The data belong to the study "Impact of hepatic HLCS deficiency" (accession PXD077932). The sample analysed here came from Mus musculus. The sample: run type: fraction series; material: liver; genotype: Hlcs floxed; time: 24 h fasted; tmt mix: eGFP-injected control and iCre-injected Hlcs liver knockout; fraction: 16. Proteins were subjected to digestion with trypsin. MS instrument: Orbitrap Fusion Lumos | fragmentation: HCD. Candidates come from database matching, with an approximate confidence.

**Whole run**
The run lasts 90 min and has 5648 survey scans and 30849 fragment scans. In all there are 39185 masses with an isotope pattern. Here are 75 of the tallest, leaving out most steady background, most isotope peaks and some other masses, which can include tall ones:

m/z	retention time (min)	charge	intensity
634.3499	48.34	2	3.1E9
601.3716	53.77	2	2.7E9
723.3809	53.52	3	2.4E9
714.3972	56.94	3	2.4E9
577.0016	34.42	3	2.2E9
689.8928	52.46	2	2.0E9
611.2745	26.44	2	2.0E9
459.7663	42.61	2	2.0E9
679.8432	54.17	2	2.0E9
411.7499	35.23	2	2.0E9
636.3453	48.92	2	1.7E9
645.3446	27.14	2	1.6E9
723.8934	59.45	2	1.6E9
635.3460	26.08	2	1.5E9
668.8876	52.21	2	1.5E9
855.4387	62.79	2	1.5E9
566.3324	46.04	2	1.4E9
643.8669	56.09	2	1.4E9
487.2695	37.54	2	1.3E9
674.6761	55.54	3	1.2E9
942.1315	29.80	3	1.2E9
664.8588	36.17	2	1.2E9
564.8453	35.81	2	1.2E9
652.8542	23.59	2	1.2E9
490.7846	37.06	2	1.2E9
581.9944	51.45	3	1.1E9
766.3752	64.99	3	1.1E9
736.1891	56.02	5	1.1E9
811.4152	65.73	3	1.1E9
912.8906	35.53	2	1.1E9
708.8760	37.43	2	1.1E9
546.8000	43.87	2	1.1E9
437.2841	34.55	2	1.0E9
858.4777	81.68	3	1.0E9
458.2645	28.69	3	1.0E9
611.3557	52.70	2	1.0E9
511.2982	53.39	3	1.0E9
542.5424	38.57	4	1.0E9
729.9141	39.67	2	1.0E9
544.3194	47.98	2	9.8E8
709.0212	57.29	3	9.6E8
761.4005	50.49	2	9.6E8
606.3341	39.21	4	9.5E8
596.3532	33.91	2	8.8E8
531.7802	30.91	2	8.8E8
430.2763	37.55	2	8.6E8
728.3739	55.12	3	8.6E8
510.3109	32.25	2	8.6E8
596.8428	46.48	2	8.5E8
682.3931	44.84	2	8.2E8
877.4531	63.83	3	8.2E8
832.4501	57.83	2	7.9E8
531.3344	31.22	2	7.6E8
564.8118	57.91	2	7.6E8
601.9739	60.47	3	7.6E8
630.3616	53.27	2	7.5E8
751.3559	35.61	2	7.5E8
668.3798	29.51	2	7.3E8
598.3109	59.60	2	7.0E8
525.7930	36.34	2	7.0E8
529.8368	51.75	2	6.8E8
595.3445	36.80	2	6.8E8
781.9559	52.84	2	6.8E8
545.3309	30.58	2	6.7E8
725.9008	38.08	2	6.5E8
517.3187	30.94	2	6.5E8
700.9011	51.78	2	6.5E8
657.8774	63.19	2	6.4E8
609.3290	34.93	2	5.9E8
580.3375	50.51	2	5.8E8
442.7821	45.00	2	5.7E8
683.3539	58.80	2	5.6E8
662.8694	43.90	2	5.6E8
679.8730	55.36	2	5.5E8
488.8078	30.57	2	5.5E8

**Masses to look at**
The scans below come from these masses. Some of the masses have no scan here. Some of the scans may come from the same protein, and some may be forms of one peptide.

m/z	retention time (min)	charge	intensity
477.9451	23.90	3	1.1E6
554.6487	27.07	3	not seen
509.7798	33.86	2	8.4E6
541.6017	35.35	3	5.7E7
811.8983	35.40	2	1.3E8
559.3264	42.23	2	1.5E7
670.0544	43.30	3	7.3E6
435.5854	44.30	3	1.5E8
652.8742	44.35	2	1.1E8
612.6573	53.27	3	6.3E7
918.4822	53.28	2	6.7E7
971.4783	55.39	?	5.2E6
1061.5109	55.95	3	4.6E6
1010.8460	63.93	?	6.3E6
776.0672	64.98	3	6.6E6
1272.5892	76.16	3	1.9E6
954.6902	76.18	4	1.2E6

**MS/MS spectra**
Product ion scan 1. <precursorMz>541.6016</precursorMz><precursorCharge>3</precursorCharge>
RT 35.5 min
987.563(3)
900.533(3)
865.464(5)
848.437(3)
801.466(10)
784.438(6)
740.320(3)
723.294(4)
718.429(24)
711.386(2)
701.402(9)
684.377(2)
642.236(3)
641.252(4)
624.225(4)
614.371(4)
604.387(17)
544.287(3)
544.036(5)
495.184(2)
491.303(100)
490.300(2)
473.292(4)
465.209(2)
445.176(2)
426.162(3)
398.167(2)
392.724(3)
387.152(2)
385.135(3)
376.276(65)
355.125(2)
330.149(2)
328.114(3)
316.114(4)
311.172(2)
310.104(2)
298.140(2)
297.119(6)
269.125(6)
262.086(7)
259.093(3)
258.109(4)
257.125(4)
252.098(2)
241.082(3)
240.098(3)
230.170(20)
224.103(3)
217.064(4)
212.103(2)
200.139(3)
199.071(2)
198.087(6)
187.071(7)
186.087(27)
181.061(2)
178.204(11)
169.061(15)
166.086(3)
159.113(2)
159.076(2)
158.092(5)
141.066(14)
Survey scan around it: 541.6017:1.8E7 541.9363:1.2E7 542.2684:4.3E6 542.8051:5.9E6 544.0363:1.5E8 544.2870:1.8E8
Annotation:
  376.276 y1 +K[TMT6plex]
  491.303 y2 +D
  604.387 y3 +L
  718.429 y4 +N
  865.464 y5 +M[Oxidation]
  186.087 b2 +AN
  257.125 b3 +A
  473.292 y2-H2O
  701.402 y4-NH3
  801.466 y5-CH4SO
  848.437 y5-NH3
  900.533 y6-CH4SO
  987.563 y7-CH4SO
  169.061 b2-NH3
  240.098 b3-NH3
  297.119 b4-NH3
  426.162 b5-NH3
  641.252 b7-H2O
  642.236 b7-NH3
  740.320 b8-H2O
  158.092 a2
  159.076 GE-CO internal
  187.071 GE internal
  241.082 EE-H2O internal
  258.109 AGE internal
  259.093 EE internal
  262.086 M[Oxidation]N internal
  316.114 GEE internal
  387.152 AGEE internal
  230.170 tag ion
ID: ANAGEESVM[Oxidation]NLDK[TMT6plex]
Confidence: secure
From: Succinate dehydrogenase [ubiquinone] flavoprotein subunit, mitochondrial (Sdha, Q8K2B3)

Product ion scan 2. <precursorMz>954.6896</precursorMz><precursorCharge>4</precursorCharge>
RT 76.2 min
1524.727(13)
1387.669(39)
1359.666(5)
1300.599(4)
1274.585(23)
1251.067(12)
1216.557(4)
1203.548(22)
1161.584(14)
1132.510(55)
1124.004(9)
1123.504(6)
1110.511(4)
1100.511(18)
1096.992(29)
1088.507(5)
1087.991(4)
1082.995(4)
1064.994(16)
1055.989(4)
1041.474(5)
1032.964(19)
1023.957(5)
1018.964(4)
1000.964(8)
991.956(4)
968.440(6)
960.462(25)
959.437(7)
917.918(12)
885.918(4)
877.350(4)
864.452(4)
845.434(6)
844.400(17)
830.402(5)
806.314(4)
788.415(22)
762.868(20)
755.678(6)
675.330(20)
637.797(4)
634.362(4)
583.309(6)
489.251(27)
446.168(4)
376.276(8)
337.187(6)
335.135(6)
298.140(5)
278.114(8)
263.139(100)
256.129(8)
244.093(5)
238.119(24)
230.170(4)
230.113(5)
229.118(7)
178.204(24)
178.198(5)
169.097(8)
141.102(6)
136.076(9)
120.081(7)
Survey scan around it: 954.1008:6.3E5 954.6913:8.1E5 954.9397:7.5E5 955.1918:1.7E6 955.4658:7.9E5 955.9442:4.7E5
Annotation:
  263.139 y2 +PF
  489.251 b3 +[TMT6plex]-GSD
  675.330 b4 +W
  788.415 b5 +L
  845.434 b6 +G
  960.462 b7 +D
  1203.548 b9 +QD
  1274.585 b10 +A
  1387.669 b11 +I
  1524.727 b12 +H
  762.868 b12++
  844.400 b13++ +Y
  917.918 b14++ +M[Oxidation]
  968.440 b15++ +T
  1032.964 b16++ +E
  1096.992 b17++ +Q
  1132.510 b18++ +A
  1216.557 b20++ +PA
  959.437 b15-H2O++
  1023.957 b16-H2O++
  1087.991 b17-H2O++
  1123.504 b18-H2O++
  1124.004 b18-NH3++
  1251.067 b21-H2O++
  1300.599 b22-H2O++
  1359.666 a11
  141.102 AP-CO internal
  169.097 AP internal
  229.118 VE internal
  238.119 PAS-H2O internal
  244.093 DQ internal
  256.129 PAS internal
  278.114 NY internal
  335.135 NYG internal
  583.309 PASVVE internal
  120.081 Imm-F
  136.076 Imm-Y
  230.170 tag ion
ID: [TMT6plex]-GSDWLGDQDAIHYM[Oxidation]TEQAPASVVELENYGMPF
Confidence: secure
From: Succinate dehydrogenase [ubiquinone] flavoprotein subunit, mitochondrial (Sdha, Q8K2B3)

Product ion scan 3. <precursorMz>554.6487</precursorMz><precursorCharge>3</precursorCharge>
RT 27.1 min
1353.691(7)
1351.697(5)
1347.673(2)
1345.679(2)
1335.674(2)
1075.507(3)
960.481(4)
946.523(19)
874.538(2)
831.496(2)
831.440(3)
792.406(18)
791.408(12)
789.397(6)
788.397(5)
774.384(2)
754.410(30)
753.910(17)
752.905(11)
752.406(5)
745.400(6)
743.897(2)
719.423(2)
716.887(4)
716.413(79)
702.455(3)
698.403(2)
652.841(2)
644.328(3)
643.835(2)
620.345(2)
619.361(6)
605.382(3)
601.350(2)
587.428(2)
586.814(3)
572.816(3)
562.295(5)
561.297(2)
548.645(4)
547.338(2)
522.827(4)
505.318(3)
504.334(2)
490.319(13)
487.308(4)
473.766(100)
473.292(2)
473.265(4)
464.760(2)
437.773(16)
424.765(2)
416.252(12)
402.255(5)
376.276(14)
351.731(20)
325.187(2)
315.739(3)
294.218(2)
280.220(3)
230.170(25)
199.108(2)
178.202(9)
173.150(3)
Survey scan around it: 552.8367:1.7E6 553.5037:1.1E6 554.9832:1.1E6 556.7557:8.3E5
Annotation:
  376.276 y1 +K[TMT6plex]
  490.319 y2 +N
  619.361 y3 +E
  716.413 y4 +P
  831.440 y5 +D
  960.481 y6 +E
  1075.507 y7 +D
  587.428 b1 +[TMT6plex]-K[TMT6plex]
  294.218 b1++
  702.455 b2 +D
  351.731 b2++
  831.496 b3 +E
  416.252 b3++
  946.523 b4 +D
  473.766 b4++
  586.814 b6++ +PE
  643.835 b7++ +N
  473.292 y2-NH3
  601.350 y3-H2O
  698.403 y4-H2O
  464.760 b4-H2O++
  548.645 precursor-H2O+++
  230.170 tag ion
ID: [TMT6plex]-K[TMT6plex]DEDPENK[TMT6plex]
Confidence: secure
From: Protein Red (Ik, Q9Z1M8)

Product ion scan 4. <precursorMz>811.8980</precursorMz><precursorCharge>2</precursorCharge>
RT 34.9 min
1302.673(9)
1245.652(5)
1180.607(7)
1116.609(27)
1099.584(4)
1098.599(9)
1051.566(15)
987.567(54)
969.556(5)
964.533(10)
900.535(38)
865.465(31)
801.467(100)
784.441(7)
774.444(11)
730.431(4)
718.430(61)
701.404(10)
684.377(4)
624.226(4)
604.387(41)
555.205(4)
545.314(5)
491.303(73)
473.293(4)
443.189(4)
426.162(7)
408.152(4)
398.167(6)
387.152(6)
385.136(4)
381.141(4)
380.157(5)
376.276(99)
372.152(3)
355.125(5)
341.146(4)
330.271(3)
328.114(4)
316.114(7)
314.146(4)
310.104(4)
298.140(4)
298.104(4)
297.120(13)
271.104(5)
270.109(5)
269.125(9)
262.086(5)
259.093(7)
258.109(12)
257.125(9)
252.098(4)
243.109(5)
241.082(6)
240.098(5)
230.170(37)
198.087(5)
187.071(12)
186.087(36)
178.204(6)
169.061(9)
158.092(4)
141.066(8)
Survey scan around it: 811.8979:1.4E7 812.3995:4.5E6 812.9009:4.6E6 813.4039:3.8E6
Same neutral mass as scan 1, in a different charge state. Shared peaks include scan 1's b2, b3, y1, y2, y3, y4 and y5.
Annotation:
  376.276 y1 +K[TMT6plex]
  491.303 y2 +D
  604.387 y3 +L
  718.430 y4 +N
  865.465 y5 +M[Oxidation]
  964.533 y6 +V
  1051.566 y7 +S
  1180.607 y8 +E
  186.087 b2 +AN
  257.125 b3 +A
  314.146 b4 +G
  443.189 b5 +E
  473.293 y2-H2O
  701.404 y4-NH3
  801.467 y5-CH4SO
  900.535 y6-CH4SO
  987.567 y7-CH4SO
  1116.609 y8-CH4SO
  1245.652 y9-CH4SO
  1302.673 y10-CH4SO
  169.061 b2-NH3
  240.098 b3-NH3
  297.120 b4-NH3
  426.162 b5-NH3
  555.205 b6-NH3
  158.092 a2
  187.071 GE internal
  241.082 EE-H2O internal
  243.109 NAG internal
  258.109 AGE internal
  259.093 EE internal
  262.086 M[Oxidation]N internal
  298.104 GEE-H2O internal
  316.114 GEE internal
  372.152 NAGE internal
  387.152 AGEE internal
  230.170 tag ion
ID: ANAGEESVM[Oxidation]NLDK[TMT6plex]
Confidence: secure
From: Succinate dehydrogenase [ubiquinone] flavoprotein subunit, mitochondrial (Sdha, Q8K2B3)

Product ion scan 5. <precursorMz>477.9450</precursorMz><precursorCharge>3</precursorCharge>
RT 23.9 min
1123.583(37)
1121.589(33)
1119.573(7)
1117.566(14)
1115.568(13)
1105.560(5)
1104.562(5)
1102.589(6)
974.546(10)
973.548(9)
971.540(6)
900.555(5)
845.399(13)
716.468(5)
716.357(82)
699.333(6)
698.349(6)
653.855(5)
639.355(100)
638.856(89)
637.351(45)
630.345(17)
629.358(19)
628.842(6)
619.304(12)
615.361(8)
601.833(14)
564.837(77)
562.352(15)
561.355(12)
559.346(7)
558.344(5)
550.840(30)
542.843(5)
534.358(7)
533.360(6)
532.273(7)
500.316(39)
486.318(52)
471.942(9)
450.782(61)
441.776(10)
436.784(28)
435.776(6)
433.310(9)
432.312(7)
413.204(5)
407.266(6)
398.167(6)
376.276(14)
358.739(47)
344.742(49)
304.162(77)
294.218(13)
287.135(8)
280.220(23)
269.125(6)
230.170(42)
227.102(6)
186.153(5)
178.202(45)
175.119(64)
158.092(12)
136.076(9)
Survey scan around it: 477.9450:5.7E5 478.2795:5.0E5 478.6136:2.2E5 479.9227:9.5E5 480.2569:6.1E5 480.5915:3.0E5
Annotation:
  175.119 y1 +R
  304.162 y2 +E
  532.273 y4 +VE
  619.304 y5 +S
  716.357 y6 +P
  845.399 y7 +E
  294.218 b1++ +[TMT6plex]-K[TMT6plex]
  716.468 b2 +E
  358.739 b2++
  407.266 b3++ +P
  900.555 b4 +S
  450.782 b4++
  500.316 b5++ +V
  564.837 b6++ +E
  629.358 b7++ +E
  158.092 y1-NH3
  287.135 y2-NH3
  698.349 y6-H2O
  699.333 y6-NH3
  441.776 b4-H2O++
  471.942 precursor-H2O+++
  227.102 EP internal
  413.204 EPSV internal
  230.170 tag ion
ID: [TMT6plex]-K[TMT6plex]EPSVEER
Confidence: secure
From: Hepatoma-derived growth factor-related protein 2 (Hdgfl2, Q3UMU9)

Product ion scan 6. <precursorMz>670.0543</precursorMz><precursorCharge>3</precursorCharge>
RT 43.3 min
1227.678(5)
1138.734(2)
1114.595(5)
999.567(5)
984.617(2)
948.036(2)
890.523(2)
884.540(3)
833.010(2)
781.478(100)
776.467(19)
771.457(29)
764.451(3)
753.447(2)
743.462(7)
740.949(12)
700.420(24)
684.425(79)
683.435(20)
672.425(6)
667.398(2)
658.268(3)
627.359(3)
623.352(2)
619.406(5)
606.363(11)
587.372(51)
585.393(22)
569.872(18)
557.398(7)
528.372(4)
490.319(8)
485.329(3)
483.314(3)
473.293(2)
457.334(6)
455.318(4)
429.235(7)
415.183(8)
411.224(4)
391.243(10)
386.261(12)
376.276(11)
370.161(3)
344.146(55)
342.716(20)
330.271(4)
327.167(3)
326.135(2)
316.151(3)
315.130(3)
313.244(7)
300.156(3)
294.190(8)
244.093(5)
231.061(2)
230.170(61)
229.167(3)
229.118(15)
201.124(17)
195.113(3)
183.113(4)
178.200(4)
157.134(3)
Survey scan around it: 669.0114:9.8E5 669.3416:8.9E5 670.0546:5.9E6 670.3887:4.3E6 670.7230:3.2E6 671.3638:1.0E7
Annotation:
  376.276 y1 +K[TMT6plex]
  490.319 y2 +N
  587.372 y3 +P
  294.190 y3++
  684.425 y4 +P
  342.716 y4++
  781.478 y5 +P
  391.243 y5++
  1138.734 y6 +K[TMT6plex]
  569.872 y6++
  619.406 y7++ +V
  683.435 y9++ +GA
  740.949 y10++ +D
  776.467 y11++ +A
  833.010 y12++ +I
  890.523 y13++ +D
  948.036 y14++ +D
  229.118 b2 +ID
  344.146 b3 +D
  1227.678 b10
  473.293 y2-NH3
  667.398 y4-NH3
  764.451 y5-NH3
  326.135 b3-H2O
  201.124 a2
  316.151 a3
  195.113 PP internal
  231.061 DD internal
  244.093 ADG internal
  300.156 DIA internal
  315.130 ADGA internal
  415.183 DDIA internal
  455.318 K[TMT6plex]P internal
  457.334 VK[TMT6plex] internal
  528.372 AVK[TMT6plex] internal
  585.393 GAVK[TMT6plex] internal
  230.170 tag ion
ID: IDDIADGAVK[TMT6plex]PPPNK[TMT6plex]
Confidence: secure
From: Hepatoma-derived growth factor-related protein 2 (Hdgfl2, Q3UMU9)

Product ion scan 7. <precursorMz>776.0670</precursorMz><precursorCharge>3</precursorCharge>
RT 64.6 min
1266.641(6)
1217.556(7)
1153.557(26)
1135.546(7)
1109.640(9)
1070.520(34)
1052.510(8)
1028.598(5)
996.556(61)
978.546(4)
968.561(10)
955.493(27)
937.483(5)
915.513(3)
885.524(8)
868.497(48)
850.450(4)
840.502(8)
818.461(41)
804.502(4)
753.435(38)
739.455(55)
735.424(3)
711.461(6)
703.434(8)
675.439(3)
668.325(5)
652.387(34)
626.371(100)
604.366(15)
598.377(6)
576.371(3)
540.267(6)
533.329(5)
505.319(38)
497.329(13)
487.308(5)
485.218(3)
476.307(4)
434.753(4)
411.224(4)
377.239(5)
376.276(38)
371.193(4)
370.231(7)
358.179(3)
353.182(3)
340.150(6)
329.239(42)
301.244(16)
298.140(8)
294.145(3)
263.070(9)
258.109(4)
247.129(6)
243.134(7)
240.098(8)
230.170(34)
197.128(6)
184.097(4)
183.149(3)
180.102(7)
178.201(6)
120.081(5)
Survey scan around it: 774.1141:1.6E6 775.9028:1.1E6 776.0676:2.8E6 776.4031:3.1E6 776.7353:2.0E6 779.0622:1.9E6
Annotation:
  376.276 y1 +K[TMT6plex]
  505.319 y2 +E
  652.387 y3 +F
  753.435 y4 +T
  955.493 y6 +SD
  1070.520 y7 +D
  1217.556 y8 +M[Oxidation]
  329.239 b1 +[TMT6plex]-V
  497.329 b3 +PA
  626.371 b4 +E
  739.455 b5 +L
  868.497 b6 +E
  996.556 b7 +Q
  1109.640 b8 +I
  487.308 y2-H2O
  735.424 y4-H2O
  850.450 y5-H2O
  937.483 y6-H2O
  1052.510 y7-H2O
  1153.557 y8-CH4SO
  1266.641 y9-CH4SO
  978.546 b7-H2O
  301.244 a1
  598.377 a4
  711.461 a5
  840.502 a6
  968.561 a7
  240.098 EQ-H2O internal
  243.134 EL internal
  258.109 EQ internal
  263.070 M[Oxidation]D internal
  298.140 PAE internal
  353.182 LEQ-H2O internal
  371.193 LEQ internal
  411.224 PAEL internal
  540.267 PAELE internal
  668.325 PAELEQ internal
  120.081 Imm-F
  230.170 tag ion
ID: [TMT6plex]-VPAELEQIM[Oxidation]DSDTFEK[TMT6plex]
Confidence: secure
From: CAAX prenyl protease 1 homolog (Zmpste24, Q80W54)

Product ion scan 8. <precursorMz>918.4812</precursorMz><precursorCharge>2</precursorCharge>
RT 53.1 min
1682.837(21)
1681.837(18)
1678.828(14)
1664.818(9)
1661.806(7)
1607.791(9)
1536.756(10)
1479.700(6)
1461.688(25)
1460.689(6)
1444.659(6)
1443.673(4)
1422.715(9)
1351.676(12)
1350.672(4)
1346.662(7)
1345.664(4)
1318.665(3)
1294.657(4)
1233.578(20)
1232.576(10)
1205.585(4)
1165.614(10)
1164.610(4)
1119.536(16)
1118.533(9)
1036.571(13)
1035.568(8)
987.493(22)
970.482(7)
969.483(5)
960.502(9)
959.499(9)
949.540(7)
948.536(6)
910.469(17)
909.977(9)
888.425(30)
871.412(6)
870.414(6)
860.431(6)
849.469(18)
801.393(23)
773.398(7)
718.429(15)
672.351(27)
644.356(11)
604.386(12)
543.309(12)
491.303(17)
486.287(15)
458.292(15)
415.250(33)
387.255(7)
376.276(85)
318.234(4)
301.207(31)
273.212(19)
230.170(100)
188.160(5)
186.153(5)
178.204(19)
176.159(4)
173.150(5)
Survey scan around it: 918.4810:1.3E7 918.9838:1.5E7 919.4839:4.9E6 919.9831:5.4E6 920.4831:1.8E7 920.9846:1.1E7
Against scan 1, the neutral mass is about 213.16 Da heavier. The peaks in common include that scan's y1, y2, y3 and y4.
Annotation:
  376.276 y1 +K[TMT6plex]
  491.303 y2 +D
  604.386 y3 +L
  718.429 y4 +N
  849.469 y5 +M
  948.536 y6 +V
  1035.568 y7 +S
  1164.610 y8 +E
  1350.672 y10 +GE
  301.207 b1 +[TMT6plex]-A
  415.250 b2 +N
  486.287 b3 +A
  543.309 b4 +G
  672.351 b5 +E
  801.393 b6 +E
  888.425 b7 +S
  987.493 b8 +V
  1118.533 b9 +M
  1232.576 b10 +N
  1345.664 b11 +L
  1460.689 b12 +D
  870.414 b7-H2O
  969.483 b8-H2O
  1443.673 b12-NH3
  273.212 a1
  387.255 a2
  458.292 a3
  644.356 a5
  773.398 a6
  860.431 a7
  959.499 a8
  909.977 precursor-NH3++
  230.170 tag ion
  871.412 b7-H2O isotope
  949.540 y6 isotope
  960.502 a8 isotope
ID: [TMT6plex]-ANAGEESVMNLDK[TMT6plex]
Confidence: secure
From: Succinate dehydrogenase [ubiquinone] flavoprotein subunit, mitochondrial (Sdha, Q8K2B3)

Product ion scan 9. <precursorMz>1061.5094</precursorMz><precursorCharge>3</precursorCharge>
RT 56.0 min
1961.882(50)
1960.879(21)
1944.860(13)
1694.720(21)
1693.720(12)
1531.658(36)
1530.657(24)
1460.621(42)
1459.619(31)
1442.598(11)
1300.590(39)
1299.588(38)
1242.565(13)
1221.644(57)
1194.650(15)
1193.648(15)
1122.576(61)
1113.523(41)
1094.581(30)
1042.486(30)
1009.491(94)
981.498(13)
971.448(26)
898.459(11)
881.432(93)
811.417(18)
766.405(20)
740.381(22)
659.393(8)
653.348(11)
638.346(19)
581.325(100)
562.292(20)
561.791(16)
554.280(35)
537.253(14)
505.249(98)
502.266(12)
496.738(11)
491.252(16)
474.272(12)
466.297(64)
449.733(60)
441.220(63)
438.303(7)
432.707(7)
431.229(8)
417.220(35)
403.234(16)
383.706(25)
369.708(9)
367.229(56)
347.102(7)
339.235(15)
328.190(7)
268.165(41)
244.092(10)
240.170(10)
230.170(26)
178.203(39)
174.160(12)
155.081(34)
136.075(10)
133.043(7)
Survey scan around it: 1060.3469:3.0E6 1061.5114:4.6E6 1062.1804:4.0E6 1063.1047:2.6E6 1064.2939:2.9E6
Annotation:
  417.220 y4
  554.280 y5 +H
  653.348 y6 +V
  740.381 y7 +S
  811.417 y8 +A
  971.448 y9 +C[Carbamidomethyl]
  1042.486 y10 +A
  1113.523 y11 +A
  1242.565 y12 +E
  1299.588 y13 +G
  1459.619 y14 +C[Carbamidomethyl]
  1530.657 y15 +A
  1693.720 y16 +Y
  1960.879 y19 +PGL
  367.229 b1 +[TMT6plex]-H
  466.297 b2 +V
  581.325 b3 +N[Deamidated]
  638.346 b4 +G
  766.405 b5 +Q
  383.706 b5++
  881.432 b6 +D
  441.220 b6++
  1009.491 b7 +Q
  505.249 b7++
  1122.576 b8 +I
  561.791 b8++
  1221.644 b9 +V
  537.253 y5-NH3
  1442.598 y14-NH3
  432.707 b6-NH3++
  496.738 b7-NH3++
  339.235 a1
  438.303 a2
  981.498 a7
  1094.581 a8
  1193.648 a9
  155.081 PG internal
  244.092 QD internal
  268.165 PGL internal
  347.102 C[Carbamidomethyl]GE internal
  431.229 PGLY internal
  502.266 PGLYA internal
  133.043 Imm-C(cam)
  136.075 Imm-Y
  230.170 tag ion
  562.292 b8++ isotope
  1194.650 a9 isotope
  1300.590 y13 isotope
  1460.621 y14 isotope
  1531.658 y15 isotope
  1694.720 y16 isotope
  1961.882 y19 isotope
ID: [TMT6plex]-HVN[Deamidated]GQDQIVPGLYAC[Carbamidomethyl]GEAAC[Carbamidomethyl]ASVHGANR picked at isotope +1
Confidence: probable
From: Succinate dehydrogenase [ubiquinone] flavoprotein subunit, mitochondrial (Sdha, Q8K2B3)

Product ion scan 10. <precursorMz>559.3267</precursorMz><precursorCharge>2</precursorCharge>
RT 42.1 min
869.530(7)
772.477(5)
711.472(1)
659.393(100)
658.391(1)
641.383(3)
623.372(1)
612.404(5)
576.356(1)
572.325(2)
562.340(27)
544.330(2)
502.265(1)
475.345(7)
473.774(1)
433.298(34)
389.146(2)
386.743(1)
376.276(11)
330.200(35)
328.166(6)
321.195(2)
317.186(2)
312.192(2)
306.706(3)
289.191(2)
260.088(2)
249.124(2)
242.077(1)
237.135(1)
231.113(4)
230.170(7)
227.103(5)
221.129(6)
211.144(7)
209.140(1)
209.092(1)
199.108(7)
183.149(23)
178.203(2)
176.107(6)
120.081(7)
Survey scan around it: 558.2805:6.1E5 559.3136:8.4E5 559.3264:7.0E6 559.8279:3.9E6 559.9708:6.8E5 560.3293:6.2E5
Annotation:
  376.276 y1 +K[TMT6plex]
  433.298 y2 +G
  562.340 y3 +E
  659.393 y4 +P
  330.200 y4++
  772.477 y5 +L
  386.743 y5++
  869.530 y6 +P
  249.124 b2 +FT
  544.330 y3-H2O
  641.383 y4-H2O
  321.195 y4-H2O++
  231.113 b2-H2O
  328.166 b3-H2O
  221.129 a2
  183.149 PL-CO internal
  199.108 TP internal
  209.092 PE-H2O internal
  211.144 PL internal
  227.103 PE internal
  312.192 TPL internal
  120.081 Imm-F
  230.170 tag ion
ID: FTPLPEGK[TMT6plex]
Confidence: secure
From: CAAX prenyl protease 1 homolog (Zmpste24, Q80W54)

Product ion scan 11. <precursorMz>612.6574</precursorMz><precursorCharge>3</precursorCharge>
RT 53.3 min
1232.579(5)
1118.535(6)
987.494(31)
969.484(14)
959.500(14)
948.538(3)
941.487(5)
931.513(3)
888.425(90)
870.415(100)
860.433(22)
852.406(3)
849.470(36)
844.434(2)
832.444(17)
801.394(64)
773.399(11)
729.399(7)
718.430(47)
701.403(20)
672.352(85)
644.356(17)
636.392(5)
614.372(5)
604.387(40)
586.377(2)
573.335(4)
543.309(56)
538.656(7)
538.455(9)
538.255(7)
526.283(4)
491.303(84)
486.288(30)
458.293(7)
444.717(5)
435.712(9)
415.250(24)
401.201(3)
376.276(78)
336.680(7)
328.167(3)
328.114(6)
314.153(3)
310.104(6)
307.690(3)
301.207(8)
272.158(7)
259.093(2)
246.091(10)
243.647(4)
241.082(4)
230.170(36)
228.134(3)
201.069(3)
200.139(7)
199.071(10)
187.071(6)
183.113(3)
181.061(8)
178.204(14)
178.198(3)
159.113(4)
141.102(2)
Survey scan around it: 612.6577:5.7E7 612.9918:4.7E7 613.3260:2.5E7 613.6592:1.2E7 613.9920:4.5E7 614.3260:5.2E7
Same neutral mass as scan 8, at another charge and at about the same time. Recurring here: scan 8's b9, b10, y1, y2, y3, y4, y5 and y6.
Annotation:
  376.276 y1 +K[TMT6plex]
  491.303 y2 +D
  604.387 y3 +L
  718.430 y4 +N
  849.470 y5 +M
  948.538 y6 +V
  301.207 b1 +[TMT6plex]-A
  415.250 b2 +N
  486.288 b3 +A
  543.309 b4 +G
  672.352 b5 +E
  801.394 b6 +E
  888.425 b7 +S
  987.494 b8 +V
  1118.535 b9 +M
  1232.579 b10 +N
  586.377 y3-H2O
  701.403 y4-NH3
  832.444 y5-NH3
  931.513 y6-NH3
  526.283 b4-NH3
  870.415 b7-H2O
  969.484 b8-H2O
  458.293 a3
  644.356 a5
  773.399 a6
  860.433 a7
  959.500 a8
  187.071 GE internal
  200.139 NL-CO internal
  228.134 NL internal
  241.082 EE-H2O internal
  246.091 MN internal
  259.093 EE internal
  230.170 tag ion
ID: [TMT6plex]-ANAGEESVMNLDK[TMT6plex]
Confidence: secure
From: Succinate dehydrogenase [ubiquinone] flavoprotein subunit, mitochondrial (Sdha, Q8K2B3)

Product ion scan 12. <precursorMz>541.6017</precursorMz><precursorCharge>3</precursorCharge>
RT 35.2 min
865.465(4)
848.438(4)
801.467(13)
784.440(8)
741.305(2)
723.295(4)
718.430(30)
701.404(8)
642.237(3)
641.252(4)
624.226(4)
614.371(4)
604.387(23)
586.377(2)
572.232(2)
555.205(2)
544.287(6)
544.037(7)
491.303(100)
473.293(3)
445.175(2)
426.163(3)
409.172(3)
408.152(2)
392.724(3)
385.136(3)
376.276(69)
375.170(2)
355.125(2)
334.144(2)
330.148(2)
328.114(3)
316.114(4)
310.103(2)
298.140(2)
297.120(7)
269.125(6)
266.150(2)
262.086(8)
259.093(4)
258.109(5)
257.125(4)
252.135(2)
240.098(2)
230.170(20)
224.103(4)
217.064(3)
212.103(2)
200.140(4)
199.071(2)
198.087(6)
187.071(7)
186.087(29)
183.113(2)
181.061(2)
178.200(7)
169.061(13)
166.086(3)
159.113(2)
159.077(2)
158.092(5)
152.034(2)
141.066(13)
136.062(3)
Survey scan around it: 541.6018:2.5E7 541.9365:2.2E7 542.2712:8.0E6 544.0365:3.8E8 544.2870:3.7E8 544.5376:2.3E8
Same precursor as scan 1 and at about the same time. The peaks in common include scan 1's b2, b3, y1, y2, y3, y4 and y5.
Annotation:
  376.276 y1 +K[TMT6plex]
  491.303 y2 +D
  604.387 y3 +L
  718.430 y4 +N
  865.465 y5 +M[Oxidation]
  186.087 b2 +AN
  257.125 b3 +A
  572.232 b6 +GEE
  473.293 y2-H2O
  586.377 y3-H2O
  701.404 y4-NH3
  801.467 y5-CH4SO
  848.438 y5-NH3
  169.061 b2-NH3
  240.098 b3-NH3
  297.120 b4-NH3
  426.163 b5-NH3
  555.205 b6-NH3
  641.252 b7-H2O
  642.237 b7-NH3
  741.305 b8-NH3
  158.092 a2
  159.077 GE-CO internal
  187.071 GE internal
  258.109 AGE internal
  259.093 EE internal
  262.086 M[Oxidation]N internal
  316.114 GEE internal
  334.144 SVM[Oxidation] internal
  375.170 M[Oxidation]NL internal
  230.170 tag ion
ID: ANAGEESVM[Oxidation]NLDK[TMT6plex]
Confidence: secure
From: Succinate dehydrogenase [ubiquinone] flavoprotein subunit, mitochondrial (Sdha, Q8K2B3)

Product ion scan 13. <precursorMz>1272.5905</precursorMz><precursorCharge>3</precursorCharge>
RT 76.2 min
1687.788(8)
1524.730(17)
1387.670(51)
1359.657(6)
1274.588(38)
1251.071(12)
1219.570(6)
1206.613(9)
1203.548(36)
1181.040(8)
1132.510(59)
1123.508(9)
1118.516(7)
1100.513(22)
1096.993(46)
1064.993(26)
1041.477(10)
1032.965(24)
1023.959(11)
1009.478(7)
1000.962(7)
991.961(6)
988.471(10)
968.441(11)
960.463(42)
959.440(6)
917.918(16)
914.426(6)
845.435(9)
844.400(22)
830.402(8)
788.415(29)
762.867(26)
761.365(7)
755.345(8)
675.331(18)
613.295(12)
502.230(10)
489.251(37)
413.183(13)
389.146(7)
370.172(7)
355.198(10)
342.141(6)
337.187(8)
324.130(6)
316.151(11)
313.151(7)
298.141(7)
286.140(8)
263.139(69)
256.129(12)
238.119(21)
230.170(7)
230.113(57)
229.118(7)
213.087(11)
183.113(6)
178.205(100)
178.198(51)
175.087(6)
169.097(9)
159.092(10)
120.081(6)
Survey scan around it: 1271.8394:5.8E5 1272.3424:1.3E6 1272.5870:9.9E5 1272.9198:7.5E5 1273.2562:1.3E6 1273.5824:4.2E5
The same neutral mass as scan 2, in a different charge state and at about the same time. Recurring here: scan 2's b12++, b13++, b14++, b15++, b16++, b17++, b18++ and y2.
Annotation:
  263.139 y2 +PF
  489.251 b3 +[TMT6plex]-GSD
  675.331 b4 +W
  788.415 b5 +L
  845.435 b6 +G
  960.463 b7 +D
  1203.548 b9 +QD
  1274.588 b10 +A
  1387.670 b11 +I
  1524.730 b12 +H
  762.867 b12++
  1687.788 b13 +Y
  844.400 b13++
  917.918 b14++ +M[Oxidation]
  968.441 b15++ +T
  1032.965 b16++ +E
  1096.993 b17++ +Q
  1132.510 b18++ +A
  1181.040 b19++ +P
  959.440 b15-H2O++
  1023.959 b16-H2O++
  1123.508 b18-H2O++
  1251.071 b21-H2O++
  169.097 AP internal
  229.118 VE internal
  238.119 PAS-H2O internal
  256.129 PAS internal
  286.140 LGD internal
  355.198 PASV internal
  389.146 SDW internal
  502.230 SDWL internal
  120.081 Imm-F
  159.092 Imm-W
  230.170 tag ion
ID: [TMT6plex]-GSDWLGDQDAIHYM[Oxidation]TEQAPASVVELENYGMPF
Confidence: secure
From: Succinate dehydrogenase [ubiquinone] flavoprotein subunit, mitochondrial (Sdha, Q8K2B3)

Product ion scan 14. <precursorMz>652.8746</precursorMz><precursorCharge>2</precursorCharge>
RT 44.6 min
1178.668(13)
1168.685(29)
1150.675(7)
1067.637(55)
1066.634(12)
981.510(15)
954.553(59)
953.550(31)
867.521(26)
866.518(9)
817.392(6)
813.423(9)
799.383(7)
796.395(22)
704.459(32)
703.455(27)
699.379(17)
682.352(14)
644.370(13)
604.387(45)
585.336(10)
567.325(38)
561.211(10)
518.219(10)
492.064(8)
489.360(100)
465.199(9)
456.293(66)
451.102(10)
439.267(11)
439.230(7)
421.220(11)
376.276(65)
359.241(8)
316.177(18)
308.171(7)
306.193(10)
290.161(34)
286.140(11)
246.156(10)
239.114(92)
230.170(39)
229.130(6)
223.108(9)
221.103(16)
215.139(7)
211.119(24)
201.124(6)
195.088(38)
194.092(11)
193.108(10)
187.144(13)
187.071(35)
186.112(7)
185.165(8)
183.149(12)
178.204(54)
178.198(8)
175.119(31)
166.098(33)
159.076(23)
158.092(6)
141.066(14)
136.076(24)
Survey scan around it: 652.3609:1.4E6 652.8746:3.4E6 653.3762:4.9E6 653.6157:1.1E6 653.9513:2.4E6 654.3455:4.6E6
Annotation:
  376.276 y1 +K[TMT6plex]
  489.360 y2 +I
  604.387 y3 +D
  703.455 y4 +V
  866.518 y5 +Y
  953.550 y6 +S
  1066.634 y7 +L
  239.114 b2 +HT
  439.230 b4 +LS
  221.103 b2-H2O
  421.220 b4-H2O
  211.119 a2
  465.199 SYVD internal
  136.076 Imm-Y
  230.170 tag ion
ID: HTLSYVDIK[TMT6plex]
Confidence: secure
From: Succinate dehydrogenase [ubiquinone] flavoprotein subunit, mitochondrial (Sdha, Q8K2B3)

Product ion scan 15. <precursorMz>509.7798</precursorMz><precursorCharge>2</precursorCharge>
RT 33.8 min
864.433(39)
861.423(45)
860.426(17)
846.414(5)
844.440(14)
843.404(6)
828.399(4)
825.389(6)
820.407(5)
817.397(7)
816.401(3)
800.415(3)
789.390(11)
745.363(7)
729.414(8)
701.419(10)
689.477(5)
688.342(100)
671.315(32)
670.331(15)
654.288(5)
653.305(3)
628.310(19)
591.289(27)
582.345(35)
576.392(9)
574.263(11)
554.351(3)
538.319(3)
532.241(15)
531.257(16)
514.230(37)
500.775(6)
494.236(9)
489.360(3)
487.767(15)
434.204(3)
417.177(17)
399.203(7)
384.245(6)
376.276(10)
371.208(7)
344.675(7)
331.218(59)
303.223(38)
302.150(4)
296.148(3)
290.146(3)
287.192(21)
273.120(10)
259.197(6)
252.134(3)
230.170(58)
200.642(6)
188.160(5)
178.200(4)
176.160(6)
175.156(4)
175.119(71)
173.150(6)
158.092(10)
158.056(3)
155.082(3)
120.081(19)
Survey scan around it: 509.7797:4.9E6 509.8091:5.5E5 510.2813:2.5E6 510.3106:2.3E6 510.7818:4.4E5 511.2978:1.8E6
Annotation:
  175.119 y1 +R
  290.146 y2 +D
  494.236 y4 +GF
  591.289 y5 +P
  296.148 y5++
  688.342 y6 +P
  344.675 y6++
  331.218 b1 +[TMT6plex]-T
  582.345 b4 +PPG
  729.414 b5 +F
  844.440 b6 +D
  158.092 y1-NH3
  273.120 y2-NH3
  574.263 y5-NH3
  670.331 y6-H2O
  671.315 y6-NH3
  303.223 a1
  554.351 a4
  701.419 a5
  500.775 precursor-H2O++
  155.082 PG internal
  252.134 PPG internal
  302.150 PGF internal
  399.203 PPGF internal
  417.177 PGFD internal
  514.230 PPGFD internal
  120.081 Imm-F
  230.170 tag ion
ID: [TMT6plex]-TPPGFDR
Confidence: secure
From: Dolichyl-diphosphooligosaccharide--protein glycosyltransferase subunit STT3B (Stt3b, Q3TDQ1)

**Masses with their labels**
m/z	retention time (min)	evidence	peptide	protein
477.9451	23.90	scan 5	[TMT6plex]-K[TMT6plex]EPSVEER	Hdgfl2
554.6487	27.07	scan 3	[TMT6plex]-K[TMT6plex]DEDPENK[TMT6plex]	Ik
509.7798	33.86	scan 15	[TMT6plex]-TPPGFDR	Stt3b
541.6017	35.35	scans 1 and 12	ANAGEESVM[Oxidation]NLDK[TMT6plex]	Sdha
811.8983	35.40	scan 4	ANAGEESVM[Oxidation]NLDK[TMT6plex]	Sdha
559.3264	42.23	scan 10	FTPLPEGK[TMT6plex]	Zmpste24
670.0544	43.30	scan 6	IDDIADGAVK[TMT6plex]PPPNK[TMT6plex]	Hdgfl2
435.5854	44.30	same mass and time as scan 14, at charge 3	HTLSYVDIK[TMT6plex]	Sdha
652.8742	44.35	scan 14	HTLSYVDIK[TMT6plex]	Sdha
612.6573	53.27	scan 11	[TMT6plex]-ANAGEESVMNLDK[TMT6plex]	Sdha
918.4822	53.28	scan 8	[TMT6plex]-ANAGEESVMNLDK[TMT6plex]	Sdha
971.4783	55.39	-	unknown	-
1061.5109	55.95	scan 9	[TMT6plex]-HVN[Deamidated]GQDQIVPGLYAC[Carbamidomethyl]GEAAC[Carbamidomethyl]ASVHGANR picked at isotope +1	Sdha
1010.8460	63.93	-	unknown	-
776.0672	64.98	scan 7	[TMT6plex]-VPAELEQIM[Oxidation]DSDTFEK[TMT6plex]	Zmpste24
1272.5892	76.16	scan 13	[TMT6plex]-GSDWLGDQDAIHYM[Oxidation]TEQAPASVVELENYGMPF	Sdha
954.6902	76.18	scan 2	[TMT6plex]-GSDWLGDQDAIHYM[Oxidation]TEQAPASVVELENYGMPF	Sdha

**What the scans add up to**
- Scans 1, 2, 4, 8, 9, 11, 12, 13 and 14: 4 peptides of Succinate dehydrogenase [ubiquinone] flavoprotein subunit, mitochondrial (Sdha, Q8K2B3). These scans cover residues 129-160, 424-451, 486-498 and 625-633 of its 664 residues.
- Scans 5 and 6: 2 peptides of Hepatoma-derived growth factor-related protein 2 (Hdgfl2, Q3UMU9). These scans cover residues 25-39 and 463-470 of its 669 residues.
- Scans 7 and 10: 2 peptides of CAAX prenyl protease 1 homolog (Zmpste24, Q80W54). These scans cover residues 51-66 and 226-233 of its 475 residues.